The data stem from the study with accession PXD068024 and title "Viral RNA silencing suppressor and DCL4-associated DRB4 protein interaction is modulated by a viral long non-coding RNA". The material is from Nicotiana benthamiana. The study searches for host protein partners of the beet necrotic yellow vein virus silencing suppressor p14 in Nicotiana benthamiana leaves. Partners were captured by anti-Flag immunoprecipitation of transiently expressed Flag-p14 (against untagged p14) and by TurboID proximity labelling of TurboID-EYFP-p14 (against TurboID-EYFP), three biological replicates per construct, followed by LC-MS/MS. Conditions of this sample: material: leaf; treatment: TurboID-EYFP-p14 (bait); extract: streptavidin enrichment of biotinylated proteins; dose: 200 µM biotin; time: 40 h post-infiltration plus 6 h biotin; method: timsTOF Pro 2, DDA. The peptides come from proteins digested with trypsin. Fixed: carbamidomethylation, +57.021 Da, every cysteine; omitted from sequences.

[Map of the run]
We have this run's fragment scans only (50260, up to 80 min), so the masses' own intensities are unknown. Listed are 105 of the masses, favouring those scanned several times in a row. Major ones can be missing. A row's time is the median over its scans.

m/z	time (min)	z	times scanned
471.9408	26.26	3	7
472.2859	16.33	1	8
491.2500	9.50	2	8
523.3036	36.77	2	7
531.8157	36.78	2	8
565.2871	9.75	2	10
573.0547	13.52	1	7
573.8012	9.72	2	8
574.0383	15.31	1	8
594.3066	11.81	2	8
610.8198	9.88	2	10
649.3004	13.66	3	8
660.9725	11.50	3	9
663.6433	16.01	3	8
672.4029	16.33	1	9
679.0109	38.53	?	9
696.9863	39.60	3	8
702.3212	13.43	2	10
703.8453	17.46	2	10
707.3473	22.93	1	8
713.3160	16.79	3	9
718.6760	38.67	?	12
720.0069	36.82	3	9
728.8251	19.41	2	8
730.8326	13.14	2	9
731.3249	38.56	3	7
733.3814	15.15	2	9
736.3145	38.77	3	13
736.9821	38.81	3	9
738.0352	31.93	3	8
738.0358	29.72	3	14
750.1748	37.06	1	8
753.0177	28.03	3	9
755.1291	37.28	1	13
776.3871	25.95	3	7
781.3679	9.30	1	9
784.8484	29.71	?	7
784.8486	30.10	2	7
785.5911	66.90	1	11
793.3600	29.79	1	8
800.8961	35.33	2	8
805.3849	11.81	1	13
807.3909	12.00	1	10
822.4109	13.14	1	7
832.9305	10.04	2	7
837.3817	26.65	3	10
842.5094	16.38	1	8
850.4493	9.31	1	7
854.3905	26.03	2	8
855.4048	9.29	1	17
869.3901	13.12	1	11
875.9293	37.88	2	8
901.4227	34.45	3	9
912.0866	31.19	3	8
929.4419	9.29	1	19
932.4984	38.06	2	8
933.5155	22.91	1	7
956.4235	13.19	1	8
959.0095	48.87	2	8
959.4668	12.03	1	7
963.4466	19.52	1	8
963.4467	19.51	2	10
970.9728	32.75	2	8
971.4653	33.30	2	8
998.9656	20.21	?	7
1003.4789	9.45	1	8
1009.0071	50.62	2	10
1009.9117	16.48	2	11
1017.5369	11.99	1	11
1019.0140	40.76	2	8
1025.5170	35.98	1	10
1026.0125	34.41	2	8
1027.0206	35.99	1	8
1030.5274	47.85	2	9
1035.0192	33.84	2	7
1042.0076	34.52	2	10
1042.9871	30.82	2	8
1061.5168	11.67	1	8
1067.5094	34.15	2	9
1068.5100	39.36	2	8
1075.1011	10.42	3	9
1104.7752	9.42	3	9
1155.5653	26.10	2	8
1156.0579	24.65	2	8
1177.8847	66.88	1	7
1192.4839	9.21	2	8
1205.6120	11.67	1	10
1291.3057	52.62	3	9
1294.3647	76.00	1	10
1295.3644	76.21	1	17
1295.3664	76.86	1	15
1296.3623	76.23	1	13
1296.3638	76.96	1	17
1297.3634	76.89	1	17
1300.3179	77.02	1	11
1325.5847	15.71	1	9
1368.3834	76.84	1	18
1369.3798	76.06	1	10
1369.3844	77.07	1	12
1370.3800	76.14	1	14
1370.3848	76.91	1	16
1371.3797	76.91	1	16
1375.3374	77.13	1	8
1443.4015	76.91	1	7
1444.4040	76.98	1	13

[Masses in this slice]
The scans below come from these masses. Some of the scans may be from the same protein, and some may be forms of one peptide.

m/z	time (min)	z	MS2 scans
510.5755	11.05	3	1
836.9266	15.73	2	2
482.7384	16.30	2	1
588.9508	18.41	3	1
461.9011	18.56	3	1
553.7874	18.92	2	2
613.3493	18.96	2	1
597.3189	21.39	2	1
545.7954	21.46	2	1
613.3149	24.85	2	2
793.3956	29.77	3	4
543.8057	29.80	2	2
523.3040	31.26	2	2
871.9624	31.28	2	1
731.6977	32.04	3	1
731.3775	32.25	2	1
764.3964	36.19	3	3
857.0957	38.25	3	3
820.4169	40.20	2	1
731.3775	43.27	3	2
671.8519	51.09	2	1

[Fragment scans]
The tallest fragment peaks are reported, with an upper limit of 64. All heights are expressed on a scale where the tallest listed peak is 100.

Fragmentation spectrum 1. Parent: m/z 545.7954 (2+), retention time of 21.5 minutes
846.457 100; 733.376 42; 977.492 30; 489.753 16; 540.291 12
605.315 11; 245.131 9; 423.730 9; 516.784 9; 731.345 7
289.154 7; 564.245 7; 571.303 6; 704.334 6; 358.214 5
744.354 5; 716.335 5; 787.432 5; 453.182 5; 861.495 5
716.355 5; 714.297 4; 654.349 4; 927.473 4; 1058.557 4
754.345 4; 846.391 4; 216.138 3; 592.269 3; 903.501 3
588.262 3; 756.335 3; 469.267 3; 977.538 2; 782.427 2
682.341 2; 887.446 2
Sequences that fit:
1. IMIQDELTK (prob. 99%)
Source protein: DNA ligase 1-like (LOC104223389, A0A1U7W3E8, Nicotiana sylvestris)
Annotated peaks:
245.13,b2
358.21,b3
423.73,y7 2+
605.32,y5
733.38,y6
846.46,y7
977.49,y8

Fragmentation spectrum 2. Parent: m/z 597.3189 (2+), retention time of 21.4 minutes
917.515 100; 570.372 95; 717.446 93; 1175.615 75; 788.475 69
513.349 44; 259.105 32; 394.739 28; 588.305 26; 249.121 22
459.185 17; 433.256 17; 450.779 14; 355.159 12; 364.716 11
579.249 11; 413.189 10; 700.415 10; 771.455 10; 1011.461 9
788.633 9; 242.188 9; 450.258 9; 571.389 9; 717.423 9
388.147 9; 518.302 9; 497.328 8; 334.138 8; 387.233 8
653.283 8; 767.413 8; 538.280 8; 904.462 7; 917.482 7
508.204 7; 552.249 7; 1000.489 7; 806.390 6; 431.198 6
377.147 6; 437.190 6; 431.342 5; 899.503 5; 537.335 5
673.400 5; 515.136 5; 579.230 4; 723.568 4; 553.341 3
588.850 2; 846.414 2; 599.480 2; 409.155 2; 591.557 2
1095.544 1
Sequences that fit:
1. EFEAFGPIKR (prob. 99%)
Source protein: U1 small nuclear ribonucleoprotein 70 kDa (LOC104228336, A0A1U7WWM7, Nicotiana sylvestris)
Annotated peaks:
249.12,a2
259.11,b2-H2O
388.15,b3-H2O
394.74,y7 2+
450.26,y8-H2O 2+
459.19,b4-H2O
513.35,y4
553.34,y5-NH3
570.37,y5
588.31,p-H2O 2+
700.42,y6-NH3
717.45,y6
771.46,y7-NH3
788.48,y7
899.50,y8-H2O
917.52,y8

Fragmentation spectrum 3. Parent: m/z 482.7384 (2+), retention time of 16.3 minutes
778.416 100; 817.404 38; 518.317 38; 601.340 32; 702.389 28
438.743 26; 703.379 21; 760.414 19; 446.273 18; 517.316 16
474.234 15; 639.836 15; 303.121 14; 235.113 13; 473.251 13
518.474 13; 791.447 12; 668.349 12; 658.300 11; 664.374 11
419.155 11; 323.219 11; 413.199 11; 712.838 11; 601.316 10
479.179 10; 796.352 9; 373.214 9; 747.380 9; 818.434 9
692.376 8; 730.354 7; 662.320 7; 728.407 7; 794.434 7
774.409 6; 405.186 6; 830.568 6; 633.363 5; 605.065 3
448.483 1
Sequences that fit:
1. FDTDLTPR (prob. 98%)
Source protein: DNA ligase 1-like (LOC104223389, A0A1U7W3E8, Nicotiana sylvestris)
Annotated peaks:
373.21,y3
474.23,p-NH3 2+
479.18,b4
601.34,y5
702.39,y6
817.40,y7

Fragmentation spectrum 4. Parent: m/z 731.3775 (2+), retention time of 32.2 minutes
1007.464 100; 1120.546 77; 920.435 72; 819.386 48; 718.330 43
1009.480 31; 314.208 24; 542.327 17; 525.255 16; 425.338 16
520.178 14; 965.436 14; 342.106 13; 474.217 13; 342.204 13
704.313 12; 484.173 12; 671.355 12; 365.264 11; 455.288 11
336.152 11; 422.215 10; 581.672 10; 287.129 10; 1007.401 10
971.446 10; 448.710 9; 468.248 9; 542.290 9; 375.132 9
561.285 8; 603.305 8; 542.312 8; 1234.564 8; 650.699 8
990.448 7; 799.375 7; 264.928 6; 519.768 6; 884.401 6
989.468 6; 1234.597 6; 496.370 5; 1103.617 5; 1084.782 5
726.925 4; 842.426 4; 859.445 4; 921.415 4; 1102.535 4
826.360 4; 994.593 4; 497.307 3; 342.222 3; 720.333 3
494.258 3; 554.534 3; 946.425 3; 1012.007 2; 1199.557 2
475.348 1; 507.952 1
Sequences that fit:
1. LDILSTTDDALER (prob. 99%)
Source protein: leucine--tRNA ligase (LOC107805395, A0A1S4B7I8, Nicotiana tabacum)
Annotated peaks:
314.21,a3
342.20,b3
455.29,b4
542.31,b5
603.31,y5
718.33,y6
819.39,y7
859.45,b8
920.44,y8
989.47,y9-H2O
990.45,y9-NH3
1007.46,y9
1102.54,y10-H2O
1120.55,y10

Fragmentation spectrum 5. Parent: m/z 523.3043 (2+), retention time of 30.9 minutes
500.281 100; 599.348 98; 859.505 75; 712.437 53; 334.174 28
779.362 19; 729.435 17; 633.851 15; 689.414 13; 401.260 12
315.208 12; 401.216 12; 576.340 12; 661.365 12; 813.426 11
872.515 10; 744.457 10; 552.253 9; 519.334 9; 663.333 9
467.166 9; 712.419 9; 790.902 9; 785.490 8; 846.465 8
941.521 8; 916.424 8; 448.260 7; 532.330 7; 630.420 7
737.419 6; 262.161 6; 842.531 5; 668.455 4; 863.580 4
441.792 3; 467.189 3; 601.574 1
Sequences that fit:
1. SVFLVVEPR (prob. 99%)
Source protein: Serine/arginine-rich splicing factor SR45a isoform X1 (LOC104235904, A0A1U7XM63, Nicotiana sylvestris)
Annotated peaks:
334.17,b3
401.22,y3
500.28,y4
599.35,y5
712.44,y6
859.51,y7

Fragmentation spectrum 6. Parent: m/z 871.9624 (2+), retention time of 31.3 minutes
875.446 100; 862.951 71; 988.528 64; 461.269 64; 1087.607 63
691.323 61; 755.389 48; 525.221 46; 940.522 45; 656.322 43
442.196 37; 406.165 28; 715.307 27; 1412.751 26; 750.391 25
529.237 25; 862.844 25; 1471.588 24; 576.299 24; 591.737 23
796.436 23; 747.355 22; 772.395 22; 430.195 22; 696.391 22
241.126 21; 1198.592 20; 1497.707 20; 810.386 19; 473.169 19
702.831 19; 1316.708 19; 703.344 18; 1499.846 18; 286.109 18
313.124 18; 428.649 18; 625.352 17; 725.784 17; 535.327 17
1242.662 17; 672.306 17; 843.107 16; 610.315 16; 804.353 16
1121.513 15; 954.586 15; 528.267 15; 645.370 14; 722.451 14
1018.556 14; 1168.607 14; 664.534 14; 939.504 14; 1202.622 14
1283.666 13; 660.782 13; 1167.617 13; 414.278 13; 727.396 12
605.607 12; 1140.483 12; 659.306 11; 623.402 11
Sequences that fit:
1. KDSPLDVIAIN[Deamidated]DTGGVK (prob. 99%)
Source protein: Glyceraldehyde-3-phosphate dehydrogenase A, chloroplastic (GAPA, P09043, Nicotiana tabacum)
Annotated peaks:
461.27,y5
576.30,y6
656.32,b6
691.32,y7
727.40,a7
750.39,y15 2+
755.39,b7
862.95,p-H2O 2+
875.45,y9
939.50,b9
988.53,y10
1087.61,y11
1167.62,b11
1202.62,y12
1412.75,y14

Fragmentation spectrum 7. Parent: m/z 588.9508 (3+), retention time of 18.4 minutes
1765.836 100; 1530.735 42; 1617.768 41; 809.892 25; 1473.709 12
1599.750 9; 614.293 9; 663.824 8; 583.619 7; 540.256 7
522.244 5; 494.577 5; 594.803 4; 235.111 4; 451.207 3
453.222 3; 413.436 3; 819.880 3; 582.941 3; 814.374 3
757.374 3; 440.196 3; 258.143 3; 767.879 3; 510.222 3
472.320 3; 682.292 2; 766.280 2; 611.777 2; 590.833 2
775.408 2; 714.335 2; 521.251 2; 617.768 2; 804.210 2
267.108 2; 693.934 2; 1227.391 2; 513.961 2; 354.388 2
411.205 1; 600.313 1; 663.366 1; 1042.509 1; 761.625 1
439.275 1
Sequences that fit:
1. FSGFVWHENEEKQK (prob. 99%)
Source protein: a variant or close relative of DNA ligase 1-like (LOC104223389, A0A1U7W3E8, Nicotiana sylvestris)
Annotated peaks:
235.11,b2
258.14,y2-NH3
521.25,y8 2+
582.94,p-H2O 3+
614.29,y9 2+
663.82,y10 2+
757.37,y6-H2O
775.41,y6
1473.71,y11
1530.74,y12
1599.75,y13-H2O
1617.77,y13

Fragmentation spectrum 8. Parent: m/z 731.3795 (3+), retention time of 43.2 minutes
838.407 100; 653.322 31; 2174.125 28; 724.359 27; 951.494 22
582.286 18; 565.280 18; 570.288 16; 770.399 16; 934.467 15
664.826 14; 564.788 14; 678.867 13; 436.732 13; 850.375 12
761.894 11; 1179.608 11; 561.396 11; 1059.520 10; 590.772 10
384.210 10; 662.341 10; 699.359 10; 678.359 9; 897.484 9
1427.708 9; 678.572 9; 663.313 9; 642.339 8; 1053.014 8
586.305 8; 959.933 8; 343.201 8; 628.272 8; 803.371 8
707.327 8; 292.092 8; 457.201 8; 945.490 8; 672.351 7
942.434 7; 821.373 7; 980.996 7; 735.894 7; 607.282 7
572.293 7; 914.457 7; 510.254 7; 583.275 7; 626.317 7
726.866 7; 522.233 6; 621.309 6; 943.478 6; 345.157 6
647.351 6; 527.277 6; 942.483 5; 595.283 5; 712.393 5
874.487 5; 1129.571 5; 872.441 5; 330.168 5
Sequences that fit:
1. VDKSELAGAAADLLNAASQYGK (prob. 90%)
Source protein: Uncharacterized protein LOC104249841 isoform X1 (LOC104249841, A0A1U7YNH8, Nicotiana sylvestris)
Annotated peaks:
343.20,b3
564.79,b12 2+
582.29,y5
653.32,y6
672.35,b6
707.33,y7-NH3
724.36,y7
761.89,b16-NH3 2+
770.40,b16 2+
821.37,y8-NH3
838.41,y8
934.47,y9-NH3
942.48,b10
943.48,b10 13C
951.49,y9
981.00,y20-NH3 2+
1179.61,y11

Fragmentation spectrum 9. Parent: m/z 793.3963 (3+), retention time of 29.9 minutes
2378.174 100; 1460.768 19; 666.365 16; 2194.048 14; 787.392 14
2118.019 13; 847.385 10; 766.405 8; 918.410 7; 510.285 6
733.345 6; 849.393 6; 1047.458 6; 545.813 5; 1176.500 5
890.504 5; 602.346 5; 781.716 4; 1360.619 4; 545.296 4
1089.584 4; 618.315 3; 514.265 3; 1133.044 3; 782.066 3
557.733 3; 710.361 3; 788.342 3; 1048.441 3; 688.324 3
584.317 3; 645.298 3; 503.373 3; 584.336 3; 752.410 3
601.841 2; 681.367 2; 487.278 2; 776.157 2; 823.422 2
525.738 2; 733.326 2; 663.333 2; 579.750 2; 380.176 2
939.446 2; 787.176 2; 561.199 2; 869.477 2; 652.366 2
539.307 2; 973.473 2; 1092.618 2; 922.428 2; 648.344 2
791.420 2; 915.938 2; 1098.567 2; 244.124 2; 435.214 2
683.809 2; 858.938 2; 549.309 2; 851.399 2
Sequences that fit:
1. LASYLDKVQALEEANNDLENK picked at isotope +1 (prob. 85%)
2. another sequence or form (prob. 15%)
Source protein: Keratin, type I cytoskeletal 9 (KRT9, P35527, Homo sapiens) (or a close relative), a common contaminant
Annotated peaks:
545.30,b10 2+
579.75,y10-NH3 2+
601.84,b11 2+
602.35,b11 2+ 13C
618.32,y5
663.33,b6
666.37,b12 2+
766.41,b14 2+
787.39,p-NH3 3+
791.42,b7
823.42,b15 2+
890.50,b8
1089.58,b10
1460.77,b13

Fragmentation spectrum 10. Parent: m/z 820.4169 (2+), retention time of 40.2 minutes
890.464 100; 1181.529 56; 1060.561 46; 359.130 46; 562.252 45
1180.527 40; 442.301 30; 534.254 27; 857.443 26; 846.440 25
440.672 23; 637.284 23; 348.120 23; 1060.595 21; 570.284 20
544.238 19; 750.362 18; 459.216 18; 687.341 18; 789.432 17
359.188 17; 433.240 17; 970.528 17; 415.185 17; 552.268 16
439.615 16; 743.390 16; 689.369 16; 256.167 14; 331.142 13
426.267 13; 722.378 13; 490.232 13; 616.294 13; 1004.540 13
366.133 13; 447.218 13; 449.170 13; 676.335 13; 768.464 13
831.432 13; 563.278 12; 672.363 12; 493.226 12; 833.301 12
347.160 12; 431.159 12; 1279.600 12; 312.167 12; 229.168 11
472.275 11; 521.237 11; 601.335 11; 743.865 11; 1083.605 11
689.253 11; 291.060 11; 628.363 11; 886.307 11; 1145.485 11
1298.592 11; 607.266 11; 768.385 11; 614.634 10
Sequences that fit:
1. YDSTLGIFDADVKPV (prob. 99%)
Source protein: Glyceraldehyde-3-phosphate dehydrogenase A, chloroplastic (GAPA, P09043, Nicotiana tabacum)
Annotated peaks:
348.12,b3-H2O
359.19,int. STLG
366.13,b3
442.30,y4
449.17,b4-H2O
562.25,b5-H2O
628.36,y6
637.28,b6
672.36,y13-H2O 2+
743.39,y7
750.36,b7
890.46,y8
1060.56,y10
1180.53,b11-H2O
1181.53,b11-H2O 13C

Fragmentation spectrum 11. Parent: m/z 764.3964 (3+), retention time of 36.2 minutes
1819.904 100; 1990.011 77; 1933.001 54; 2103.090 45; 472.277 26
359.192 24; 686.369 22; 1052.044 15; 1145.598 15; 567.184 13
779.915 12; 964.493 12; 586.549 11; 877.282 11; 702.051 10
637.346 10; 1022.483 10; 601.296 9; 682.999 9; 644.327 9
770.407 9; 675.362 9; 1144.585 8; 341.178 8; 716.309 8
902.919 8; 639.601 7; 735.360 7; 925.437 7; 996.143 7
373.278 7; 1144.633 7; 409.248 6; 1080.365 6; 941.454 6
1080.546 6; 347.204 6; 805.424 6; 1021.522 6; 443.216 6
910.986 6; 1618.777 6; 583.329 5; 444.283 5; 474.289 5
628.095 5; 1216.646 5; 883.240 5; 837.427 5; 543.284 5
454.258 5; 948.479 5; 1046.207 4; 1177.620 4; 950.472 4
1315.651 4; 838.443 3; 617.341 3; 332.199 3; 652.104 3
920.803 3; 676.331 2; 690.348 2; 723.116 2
Sequences that fit:
1. STLGIFDADVKPVGTDGISVDGK (prob. 90%)
Source protein: Glyceraldehyde-3-phosphate dehydrogenase A, chloroplastic (GAPA, P09043, Nicotiana tabacum)
Annotated peaks:
341.18,b4-H2O
359.19,b4
444.28,a5
454.26,b5-H2O
472.28,b5
675.36,y7
686.37,y14 2+
770.41,y16-H2O 2+
805.42,b8
837.43,b17 2+
948.48,y10
1052.04,y21 2+
1144.59,y12
1819.90,y18
1933.00,y19
1990.01,y20
2103.09,y21

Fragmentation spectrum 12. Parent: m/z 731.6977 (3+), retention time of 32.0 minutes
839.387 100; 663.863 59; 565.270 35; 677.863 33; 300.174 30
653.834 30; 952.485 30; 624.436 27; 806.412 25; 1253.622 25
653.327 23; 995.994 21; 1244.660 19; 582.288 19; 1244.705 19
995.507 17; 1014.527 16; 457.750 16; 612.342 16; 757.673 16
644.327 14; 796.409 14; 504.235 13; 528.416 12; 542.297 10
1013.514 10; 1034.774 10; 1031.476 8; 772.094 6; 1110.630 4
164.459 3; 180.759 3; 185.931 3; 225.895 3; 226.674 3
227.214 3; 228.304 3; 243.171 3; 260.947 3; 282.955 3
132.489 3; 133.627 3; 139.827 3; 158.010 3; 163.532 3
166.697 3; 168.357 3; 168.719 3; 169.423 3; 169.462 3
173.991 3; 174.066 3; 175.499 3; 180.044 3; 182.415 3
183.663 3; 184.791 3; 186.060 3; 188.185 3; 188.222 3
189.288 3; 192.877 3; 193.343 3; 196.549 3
Sequences that fit: unassigned

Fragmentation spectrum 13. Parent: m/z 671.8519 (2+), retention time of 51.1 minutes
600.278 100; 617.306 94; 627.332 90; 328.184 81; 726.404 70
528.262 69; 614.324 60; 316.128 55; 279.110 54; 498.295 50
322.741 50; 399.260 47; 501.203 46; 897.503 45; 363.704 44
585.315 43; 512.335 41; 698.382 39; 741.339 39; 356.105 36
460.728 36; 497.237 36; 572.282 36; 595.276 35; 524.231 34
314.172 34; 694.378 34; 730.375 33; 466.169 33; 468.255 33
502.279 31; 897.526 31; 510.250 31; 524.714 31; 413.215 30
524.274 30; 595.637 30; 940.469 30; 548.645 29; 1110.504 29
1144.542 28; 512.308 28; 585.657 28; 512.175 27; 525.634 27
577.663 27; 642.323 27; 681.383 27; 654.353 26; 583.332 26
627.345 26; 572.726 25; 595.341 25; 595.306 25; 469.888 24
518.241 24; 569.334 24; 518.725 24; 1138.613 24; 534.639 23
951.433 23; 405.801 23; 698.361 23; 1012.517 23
Sequences that fit:
1. VVDLADIVANQW (prob. 99%)
Source protein: Glyceraldehyde-3-phosphate dehydrogenase A, chloroplastic (GAPA, P09043, Nicotiana tabacum)
Annotated peaks:
314.17,b3
316.13,y2-NH3
413.22,int. VANQ
498.30,b5
501.20,y4-NH3
518.24,y4
595.31,b6-H2O
600.28,y5-NH3
617.31,y5
726.40,b7
1012.52,y9-NH3
1138.61,b11

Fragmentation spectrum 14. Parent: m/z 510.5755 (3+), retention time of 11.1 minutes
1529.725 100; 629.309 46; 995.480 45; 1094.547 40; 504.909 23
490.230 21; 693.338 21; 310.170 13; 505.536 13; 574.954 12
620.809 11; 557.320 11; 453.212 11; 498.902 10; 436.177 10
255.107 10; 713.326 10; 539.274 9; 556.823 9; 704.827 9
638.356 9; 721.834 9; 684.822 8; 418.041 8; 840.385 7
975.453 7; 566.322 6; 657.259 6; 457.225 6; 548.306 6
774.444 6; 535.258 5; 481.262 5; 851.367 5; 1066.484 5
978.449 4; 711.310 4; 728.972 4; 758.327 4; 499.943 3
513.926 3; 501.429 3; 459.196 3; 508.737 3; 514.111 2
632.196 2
Sequences that fit:
1. SGQYVWEDHRPR (prob. 90%)
Source protein: Metacaspase-1 (LOC104240966, A0A1U7XQ17, Nicotiana sylvestris)
Annotated peaks:
255.11,b3-H2O
548.31,y4-NH3
629.31,y9 2+
684.82,y10-NH3 2+
693.34,y10 2+
978.45,y7-NH3
995.48,y7
1094.55,y8
1529.73,p

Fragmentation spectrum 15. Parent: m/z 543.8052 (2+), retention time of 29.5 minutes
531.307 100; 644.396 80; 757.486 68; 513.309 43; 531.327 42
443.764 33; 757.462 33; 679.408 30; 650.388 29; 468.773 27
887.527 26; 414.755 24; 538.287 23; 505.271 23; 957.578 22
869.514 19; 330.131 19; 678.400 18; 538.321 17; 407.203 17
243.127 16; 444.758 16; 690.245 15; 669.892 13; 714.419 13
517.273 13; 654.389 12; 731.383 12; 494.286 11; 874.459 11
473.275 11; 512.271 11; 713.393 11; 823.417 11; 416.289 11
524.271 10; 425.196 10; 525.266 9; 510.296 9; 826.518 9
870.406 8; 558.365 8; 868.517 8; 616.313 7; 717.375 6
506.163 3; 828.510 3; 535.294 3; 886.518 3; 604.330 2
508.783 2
Sequences that fit:
1. EAELIDLGVK (prob. 99%)
Source protein: DNA repair protein recA homolog 3, mitochondrial (LOC104233652, A0A1U7X6S6, Nicotiana sylvestris)
Annotated peaks:
330.13,b3
416.29,y4
425.20,b4-H2O
443.76,y8 2+
513.31,y5-H2O
531.31,y5
535.29,p-NH3 2+
538.29,b5-H2O
644.40,y6
757.49,y7
823.42,b8-H2O
868.52,y8-H2O
869.51,y8-NH3
886.52,y8
957.58,y9

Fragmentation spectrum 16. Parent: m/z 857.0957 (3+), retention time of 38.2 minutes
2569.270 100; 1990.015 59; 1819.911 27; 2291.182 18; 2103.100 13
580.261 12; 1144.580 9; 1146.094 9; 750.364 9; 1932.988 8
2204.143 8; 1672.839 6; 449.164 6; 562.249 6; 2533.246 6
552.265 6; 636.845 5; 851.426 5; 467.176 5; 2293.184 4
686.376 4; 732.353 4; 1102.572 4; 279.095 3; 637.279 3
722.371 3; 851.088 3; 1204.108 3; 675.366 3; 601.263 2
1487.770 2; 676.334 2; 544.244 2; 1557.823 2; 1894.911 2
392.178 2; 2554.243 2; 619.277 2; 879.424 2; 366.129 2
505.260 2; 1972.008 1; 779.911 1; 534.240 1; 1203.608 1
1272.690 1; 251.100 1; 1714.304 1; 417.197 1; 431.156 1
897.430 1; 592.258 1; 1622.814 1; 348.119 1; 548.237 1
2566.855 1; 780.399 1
Compared with scan 11, the neutral mass is about 278.10 Da heavier. The peaks in common include that scan's y7, y12, y14 2+, y18, y19, y20 and y21. Shifted by that mass: that scan's b4 to 637.28 (b6 here), b5 to 750.36 (b7 here).
Sequences that fit:
1. YDSTLGIFDADVKPVGTDGISVDGK (prob. 99%)
Source protein: Glyceraldehyde-3-phosphate dehydrogenase A, chloroplastic (GAPA, P09043, Nicotiana tabacum)
Annotated peaks:
251.10,a2
279.10,b2
348.12,b3-H2O
366.13,b3
417.20,int. DSTL
449.16,b4-H2O
467.18,b4
505.26,y5
552.27,a5
562.25,b5-H2O
580.26,b5
619.28,b6-H2O
636.85,y13 2+
637.28,b6
675.37,y7
686.38,y14 2+
722.37,a7
732.35,b7-H2O
750.36,b7
851.09,p-H2O 3+
851.43,p-NH3 3+
879.42,b8-H2O
897.43,b8
1102.57,y22 2+
1144.58,y12
1146.09,y23 2+
1203.61,y24 2+
1204.11,y24 2+ 13C
1272.69,y13
1557.82,y16
1672.84,y17
1819.91,y18
1894.91,b18
1932.99,y19
1972.01,y20-H2O
1990.02,y20
2103.10,y21
2204.14,y22
2291.18,y23
2569.27,p

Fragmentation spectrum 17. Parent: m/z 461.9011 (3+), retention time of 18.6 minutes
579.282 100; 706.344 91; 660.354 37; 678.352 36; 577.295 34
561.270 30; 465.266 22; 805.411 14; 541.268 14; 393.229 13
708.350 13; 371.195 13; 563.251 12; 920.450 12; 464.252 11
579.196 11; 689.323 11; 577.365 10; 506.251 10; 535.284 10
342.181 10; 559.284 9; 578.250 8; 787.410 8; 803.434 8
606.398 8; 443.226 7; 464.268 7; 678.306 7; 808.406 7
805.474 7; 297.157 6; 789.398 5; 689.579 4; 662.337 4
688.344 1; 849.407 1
Sequences that fit:
1. KTFAEEVN[Deamidated]AAFR (prob. 85%)
2. another sequence or form (prob. 15%)
Source protein: Glyceraldehyde-3-phosphate dehydrogenase A, chloroplastic (GAPA, P09043, Nicotiana tabacum)
Annotated peaks:
393.23,y3
464.27,y4
559.28,b5-H2O
577.30,b5
579.28,y5
678.35,y6
689.32,b6-NH3
706.34,b6
787.41,b7-H2O
789.40,y7-H2O
805.41,b7
920.45,b8

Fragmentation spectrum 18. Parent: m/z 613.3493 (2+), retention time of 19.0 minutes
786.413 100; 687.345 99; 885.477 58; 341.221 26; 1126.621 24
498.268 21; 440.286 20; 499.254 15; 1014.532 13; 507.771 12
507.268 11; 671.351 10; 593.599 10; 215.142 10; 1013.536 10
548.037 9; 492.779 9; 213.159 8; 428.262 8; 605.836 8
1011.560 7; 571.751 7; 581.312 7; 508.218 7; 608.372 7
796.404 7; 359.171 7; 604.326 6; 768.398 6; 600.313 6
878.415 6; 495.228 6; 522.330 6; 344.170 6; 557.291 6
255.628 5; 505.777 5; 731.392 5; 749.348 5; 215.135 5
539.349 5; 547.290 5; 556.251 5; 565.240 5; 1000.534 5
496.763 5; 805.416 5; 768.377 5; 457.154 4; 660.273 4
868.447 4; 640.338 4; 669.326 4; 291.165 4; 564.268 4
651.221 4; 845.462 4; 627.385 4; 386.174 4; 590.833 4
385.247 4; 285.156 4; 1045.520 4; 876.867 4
Sequences that fit:
1. VIQVVSDRNPV (prob. 99%)
Source protein: Glyceraldehyde-3-phosphate dehydrogenase A, chloroplastic (GAPA, P09043, Nicotiana tabacum)
Annotated peaks:
213.16,b2
215.14,y2
341.22,b3
344.17,y6 2+
440.29,b4
498.27,y9-H2O 2+
507.27,y9 2+
507.77,y9 2+ 13C
522.33,b5-NH3
539.35,b5
600.31,y5
608.37,b6-H2O
669.33,y6-H2O
687.35,y6
768.40,y7-H2O
786.41,y7
868.45,y8-NH3
885.48,y8
1011.56,b9
1013.54,y9
1126.62,y10

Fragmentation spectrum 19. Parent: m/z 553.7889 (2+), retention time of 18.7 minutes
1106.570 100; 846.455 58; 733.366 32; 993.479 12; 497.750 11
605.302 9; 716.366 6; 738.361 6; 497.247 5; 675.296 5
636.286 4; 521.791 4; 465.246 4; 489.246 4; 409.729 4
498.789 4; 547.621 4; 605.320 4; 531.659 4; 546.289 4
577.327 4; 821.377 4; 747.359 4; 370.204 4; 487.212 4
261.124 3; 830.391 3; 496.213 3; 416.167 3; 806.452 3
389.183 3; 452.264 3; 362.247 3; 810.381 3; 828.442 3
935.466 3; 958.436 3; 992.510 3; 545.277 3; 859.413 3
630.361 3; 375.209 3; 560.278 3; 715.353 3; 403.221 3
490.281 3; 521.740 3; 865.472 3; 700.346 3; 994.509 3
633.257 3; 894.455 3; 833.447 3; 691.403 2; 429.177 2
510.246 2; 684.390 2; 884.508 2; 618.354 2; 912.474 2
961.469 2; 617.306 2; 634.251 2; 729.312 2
Relative to scan 1, the neutral mass is about 15.99 Da heavier. Recurring here: that scan's y5, y6 and y7. Moved by the same mass: scan 1's b2 to 261.12, y8 to 993.48.
Sequences that fit:
1. IM[Oxidation]IQDELTK (prob. 99%)
Source protein: DNA ligase 1-like (LOC104223389, A0A1U7W3E8, Nicotiana sylvestris)
Annotated peaks:
261.12,b2
389.18,int. M[Oxidation]IQ
465.25,y8-CH4SO 2+
490.28,y4
497.25,y8 2+
521.79,p-CH4SO 2+
545.28,p-NH3 2+
605.32,y5
715.35,y6-H2O
729.31,b6-NH3
733.37,y6
828.44,y7-H2O
846.46,y7
859.41,b7
993.48,y8
1106.57,p

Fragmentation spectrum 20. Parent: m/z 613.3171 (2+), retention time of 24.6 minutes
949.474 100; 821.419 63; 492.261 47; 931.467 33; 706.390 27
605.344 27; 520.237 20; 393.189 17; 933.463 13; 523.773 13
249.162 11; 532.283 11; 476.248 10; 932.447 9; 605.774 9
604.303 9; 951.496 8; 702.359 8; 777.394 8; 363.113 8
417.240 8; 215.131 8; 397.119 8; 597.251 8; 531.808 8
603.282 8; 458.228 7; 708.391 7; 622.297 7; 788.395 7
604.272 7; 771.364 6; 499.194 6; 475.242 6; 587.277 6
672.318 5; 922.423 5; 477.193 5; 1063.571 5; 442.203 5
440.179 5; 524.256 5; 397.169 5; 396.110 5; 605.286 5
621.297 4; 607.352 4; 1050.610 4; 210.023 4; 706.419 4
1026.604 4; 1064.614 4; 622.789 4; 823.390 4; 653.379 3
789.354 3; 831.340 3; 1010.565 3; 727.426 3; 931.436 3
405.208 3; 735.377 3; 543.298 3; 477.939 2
Sequences that fit:
1. YLQDTIVSMR (prob. 99%)
Source protein: leucine--tRNA ligase (LOC107805395, A0A1S4B7I8, Nicotiana tabacum)
Annotated peaks:
249.16,a2
393.19,y3
405.21,b3
475.24,y8 2+
492.26,y4
520.24,b4
603.28,b5-H2O
604.27,b5-NH3
604.30,p-H2O 2+
605.34,y5
621.30,b5
706.39,y6
821.42,y7
931.47,y8-H2O
932.45,y8-NH3
949.47,y8

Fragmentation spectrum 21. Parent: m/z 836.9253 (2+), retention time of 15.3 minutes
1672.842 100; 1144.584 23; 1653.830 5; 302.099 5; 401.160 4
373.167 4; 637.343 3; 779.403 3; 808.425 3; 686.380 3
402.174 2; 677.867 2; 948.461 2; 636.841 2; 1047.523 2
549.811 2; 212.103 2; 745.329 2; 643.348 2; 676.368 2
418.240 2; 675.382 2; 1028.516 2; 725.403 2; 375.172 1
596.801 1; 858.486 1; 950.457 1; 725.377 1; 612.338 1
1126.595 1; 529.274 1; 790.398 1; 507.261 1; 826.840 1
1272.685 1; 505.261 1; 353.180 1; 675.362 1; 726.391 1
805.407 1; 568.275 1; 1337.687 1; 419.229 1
Against scan 11, this peptide measures about 618.33 Da lighter. Shared peaks include scan 11's y7, y10, y12 and y14 2+.
Sequences that fit:
1. DADVKPVGTDGISVDGK (prob. 99%)
Source protein: Glyceraldehyde-3-phosphate dehydrogenase A, chloroplastic (GAPA, P09043, Nicotiana tabacum)
Annotated peaks:
302.10,b3
401.16,b4
505.26,y5
636.84,y13 2+
637.34,y13 2+ 13C
675.36,y7
677.87,y14-NH3 2+
686.38,y14 2+
725.38,b7
779.40,y16 2+
790.40,y8
948.46,y10
1047.52,y11
1126.60,y12-H2O
1144.58,y12
1272.69,y13
1672.84,p

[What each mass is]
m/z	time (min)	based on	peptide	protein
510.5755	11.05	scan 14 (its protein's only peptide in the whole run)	SGQYVWEDHRPR	Metacaspase-1 (A0A1U7XQ17) (rests on one peptide)
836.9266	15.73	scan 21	DADVKPVGTDGISVDGK	GAPA
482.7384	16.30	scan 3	FDTDLTPR	DNA ligase 1-like (A0A1U7W3E8)
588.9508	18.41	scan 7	FSGFVWHENEEKQK	a variant or close relative of DNA ligase 1-like (A0A1U7W3E8)
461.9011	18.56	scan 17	KTFAEEVN[Deamidated]AAFR	GAPA
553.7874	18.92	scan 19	IM[Oxidation]IQDELTK	DNA ligase 1-like (A0A1U7W3E8)
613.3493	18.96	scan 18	VIQVVSDRNPV	GAPA
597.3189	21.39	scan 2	EFEAFGPIKR	U1 small nuclear ribonucleoprotein 70 kDa (A0A1U7WWM7)
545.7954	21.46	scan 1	IMIQDELTK	DNA ligase 1-like (A0A1U7W3E8)
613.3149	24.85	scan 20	YLQDTIVSMR	leucine--tRNA ligase (A0A1S4B7I8)
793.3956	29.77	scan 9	LASYLDKVQALEEANNDLENK picked at isotope +1	KRT9 of Homo sapiens (or a close relative), a contaminant
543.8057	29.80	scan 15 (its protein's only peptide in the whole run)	EAELIDLGVK	DNA repair protein recA homolog 3, mitochondrial (A0A1U7X6S6) (rests on one peptide)
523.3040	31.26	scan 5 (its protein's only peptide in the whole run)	SVFLVVEPR	Serine/arginine-rich splicing factor SR45a isoform X1 (A0A1U7XM63) (rests on one peptide)
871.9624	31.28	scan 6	KDSPLDVIAIN[Deamidated]DTGGVK	GAPA
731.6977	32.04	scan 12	no label	-
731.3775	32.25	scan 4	LDILSTTDDALER	leucine--tRNA ligase (A0A1S4B7I8)
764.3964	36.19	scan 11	STLGIFDADVKPVGTDGISVDGK	GAPA
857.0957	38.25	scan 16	YDSTLGIFDADVKPVGTDGISVDGK	GAPA
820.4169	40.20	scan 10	YDSTLGIFDADVKPV	GAPA
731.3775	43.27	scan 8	VDKSELAGAAADLLNAASQYGK	Uncharacterized protein LOC104249841 isoform X1 (A0A1U7YNH8)
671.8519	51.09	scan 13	VVDLADIVANQW	GAPA

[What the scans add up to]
- Scans 1, 3, 7 and 19: 3 peptides of DNA ligase 1-like (LOC104223389, A0A1U7W3E8, Nicotiana sylvestris) or of its close relatives.
- Scans 4 and 20: 2 peptides of leucine--tRNA ligase (LOC107805395, A0A1S4B7I8, Nicotiana tabacum). These scans cover residues 905-914 and 1045-1057 of its 1080 residues.
- Scans 6, 10, 11, 13, 16, 17, 18 and 21: 8 peptides of Glyceraldehyde-3-phosphate dehydrogenase A, chloroplastic (GAPA, P09043, Nicotiana tabacum). These scans cover residues 80-96, 104-139, 308-319 and 380-391 of its 392 residues.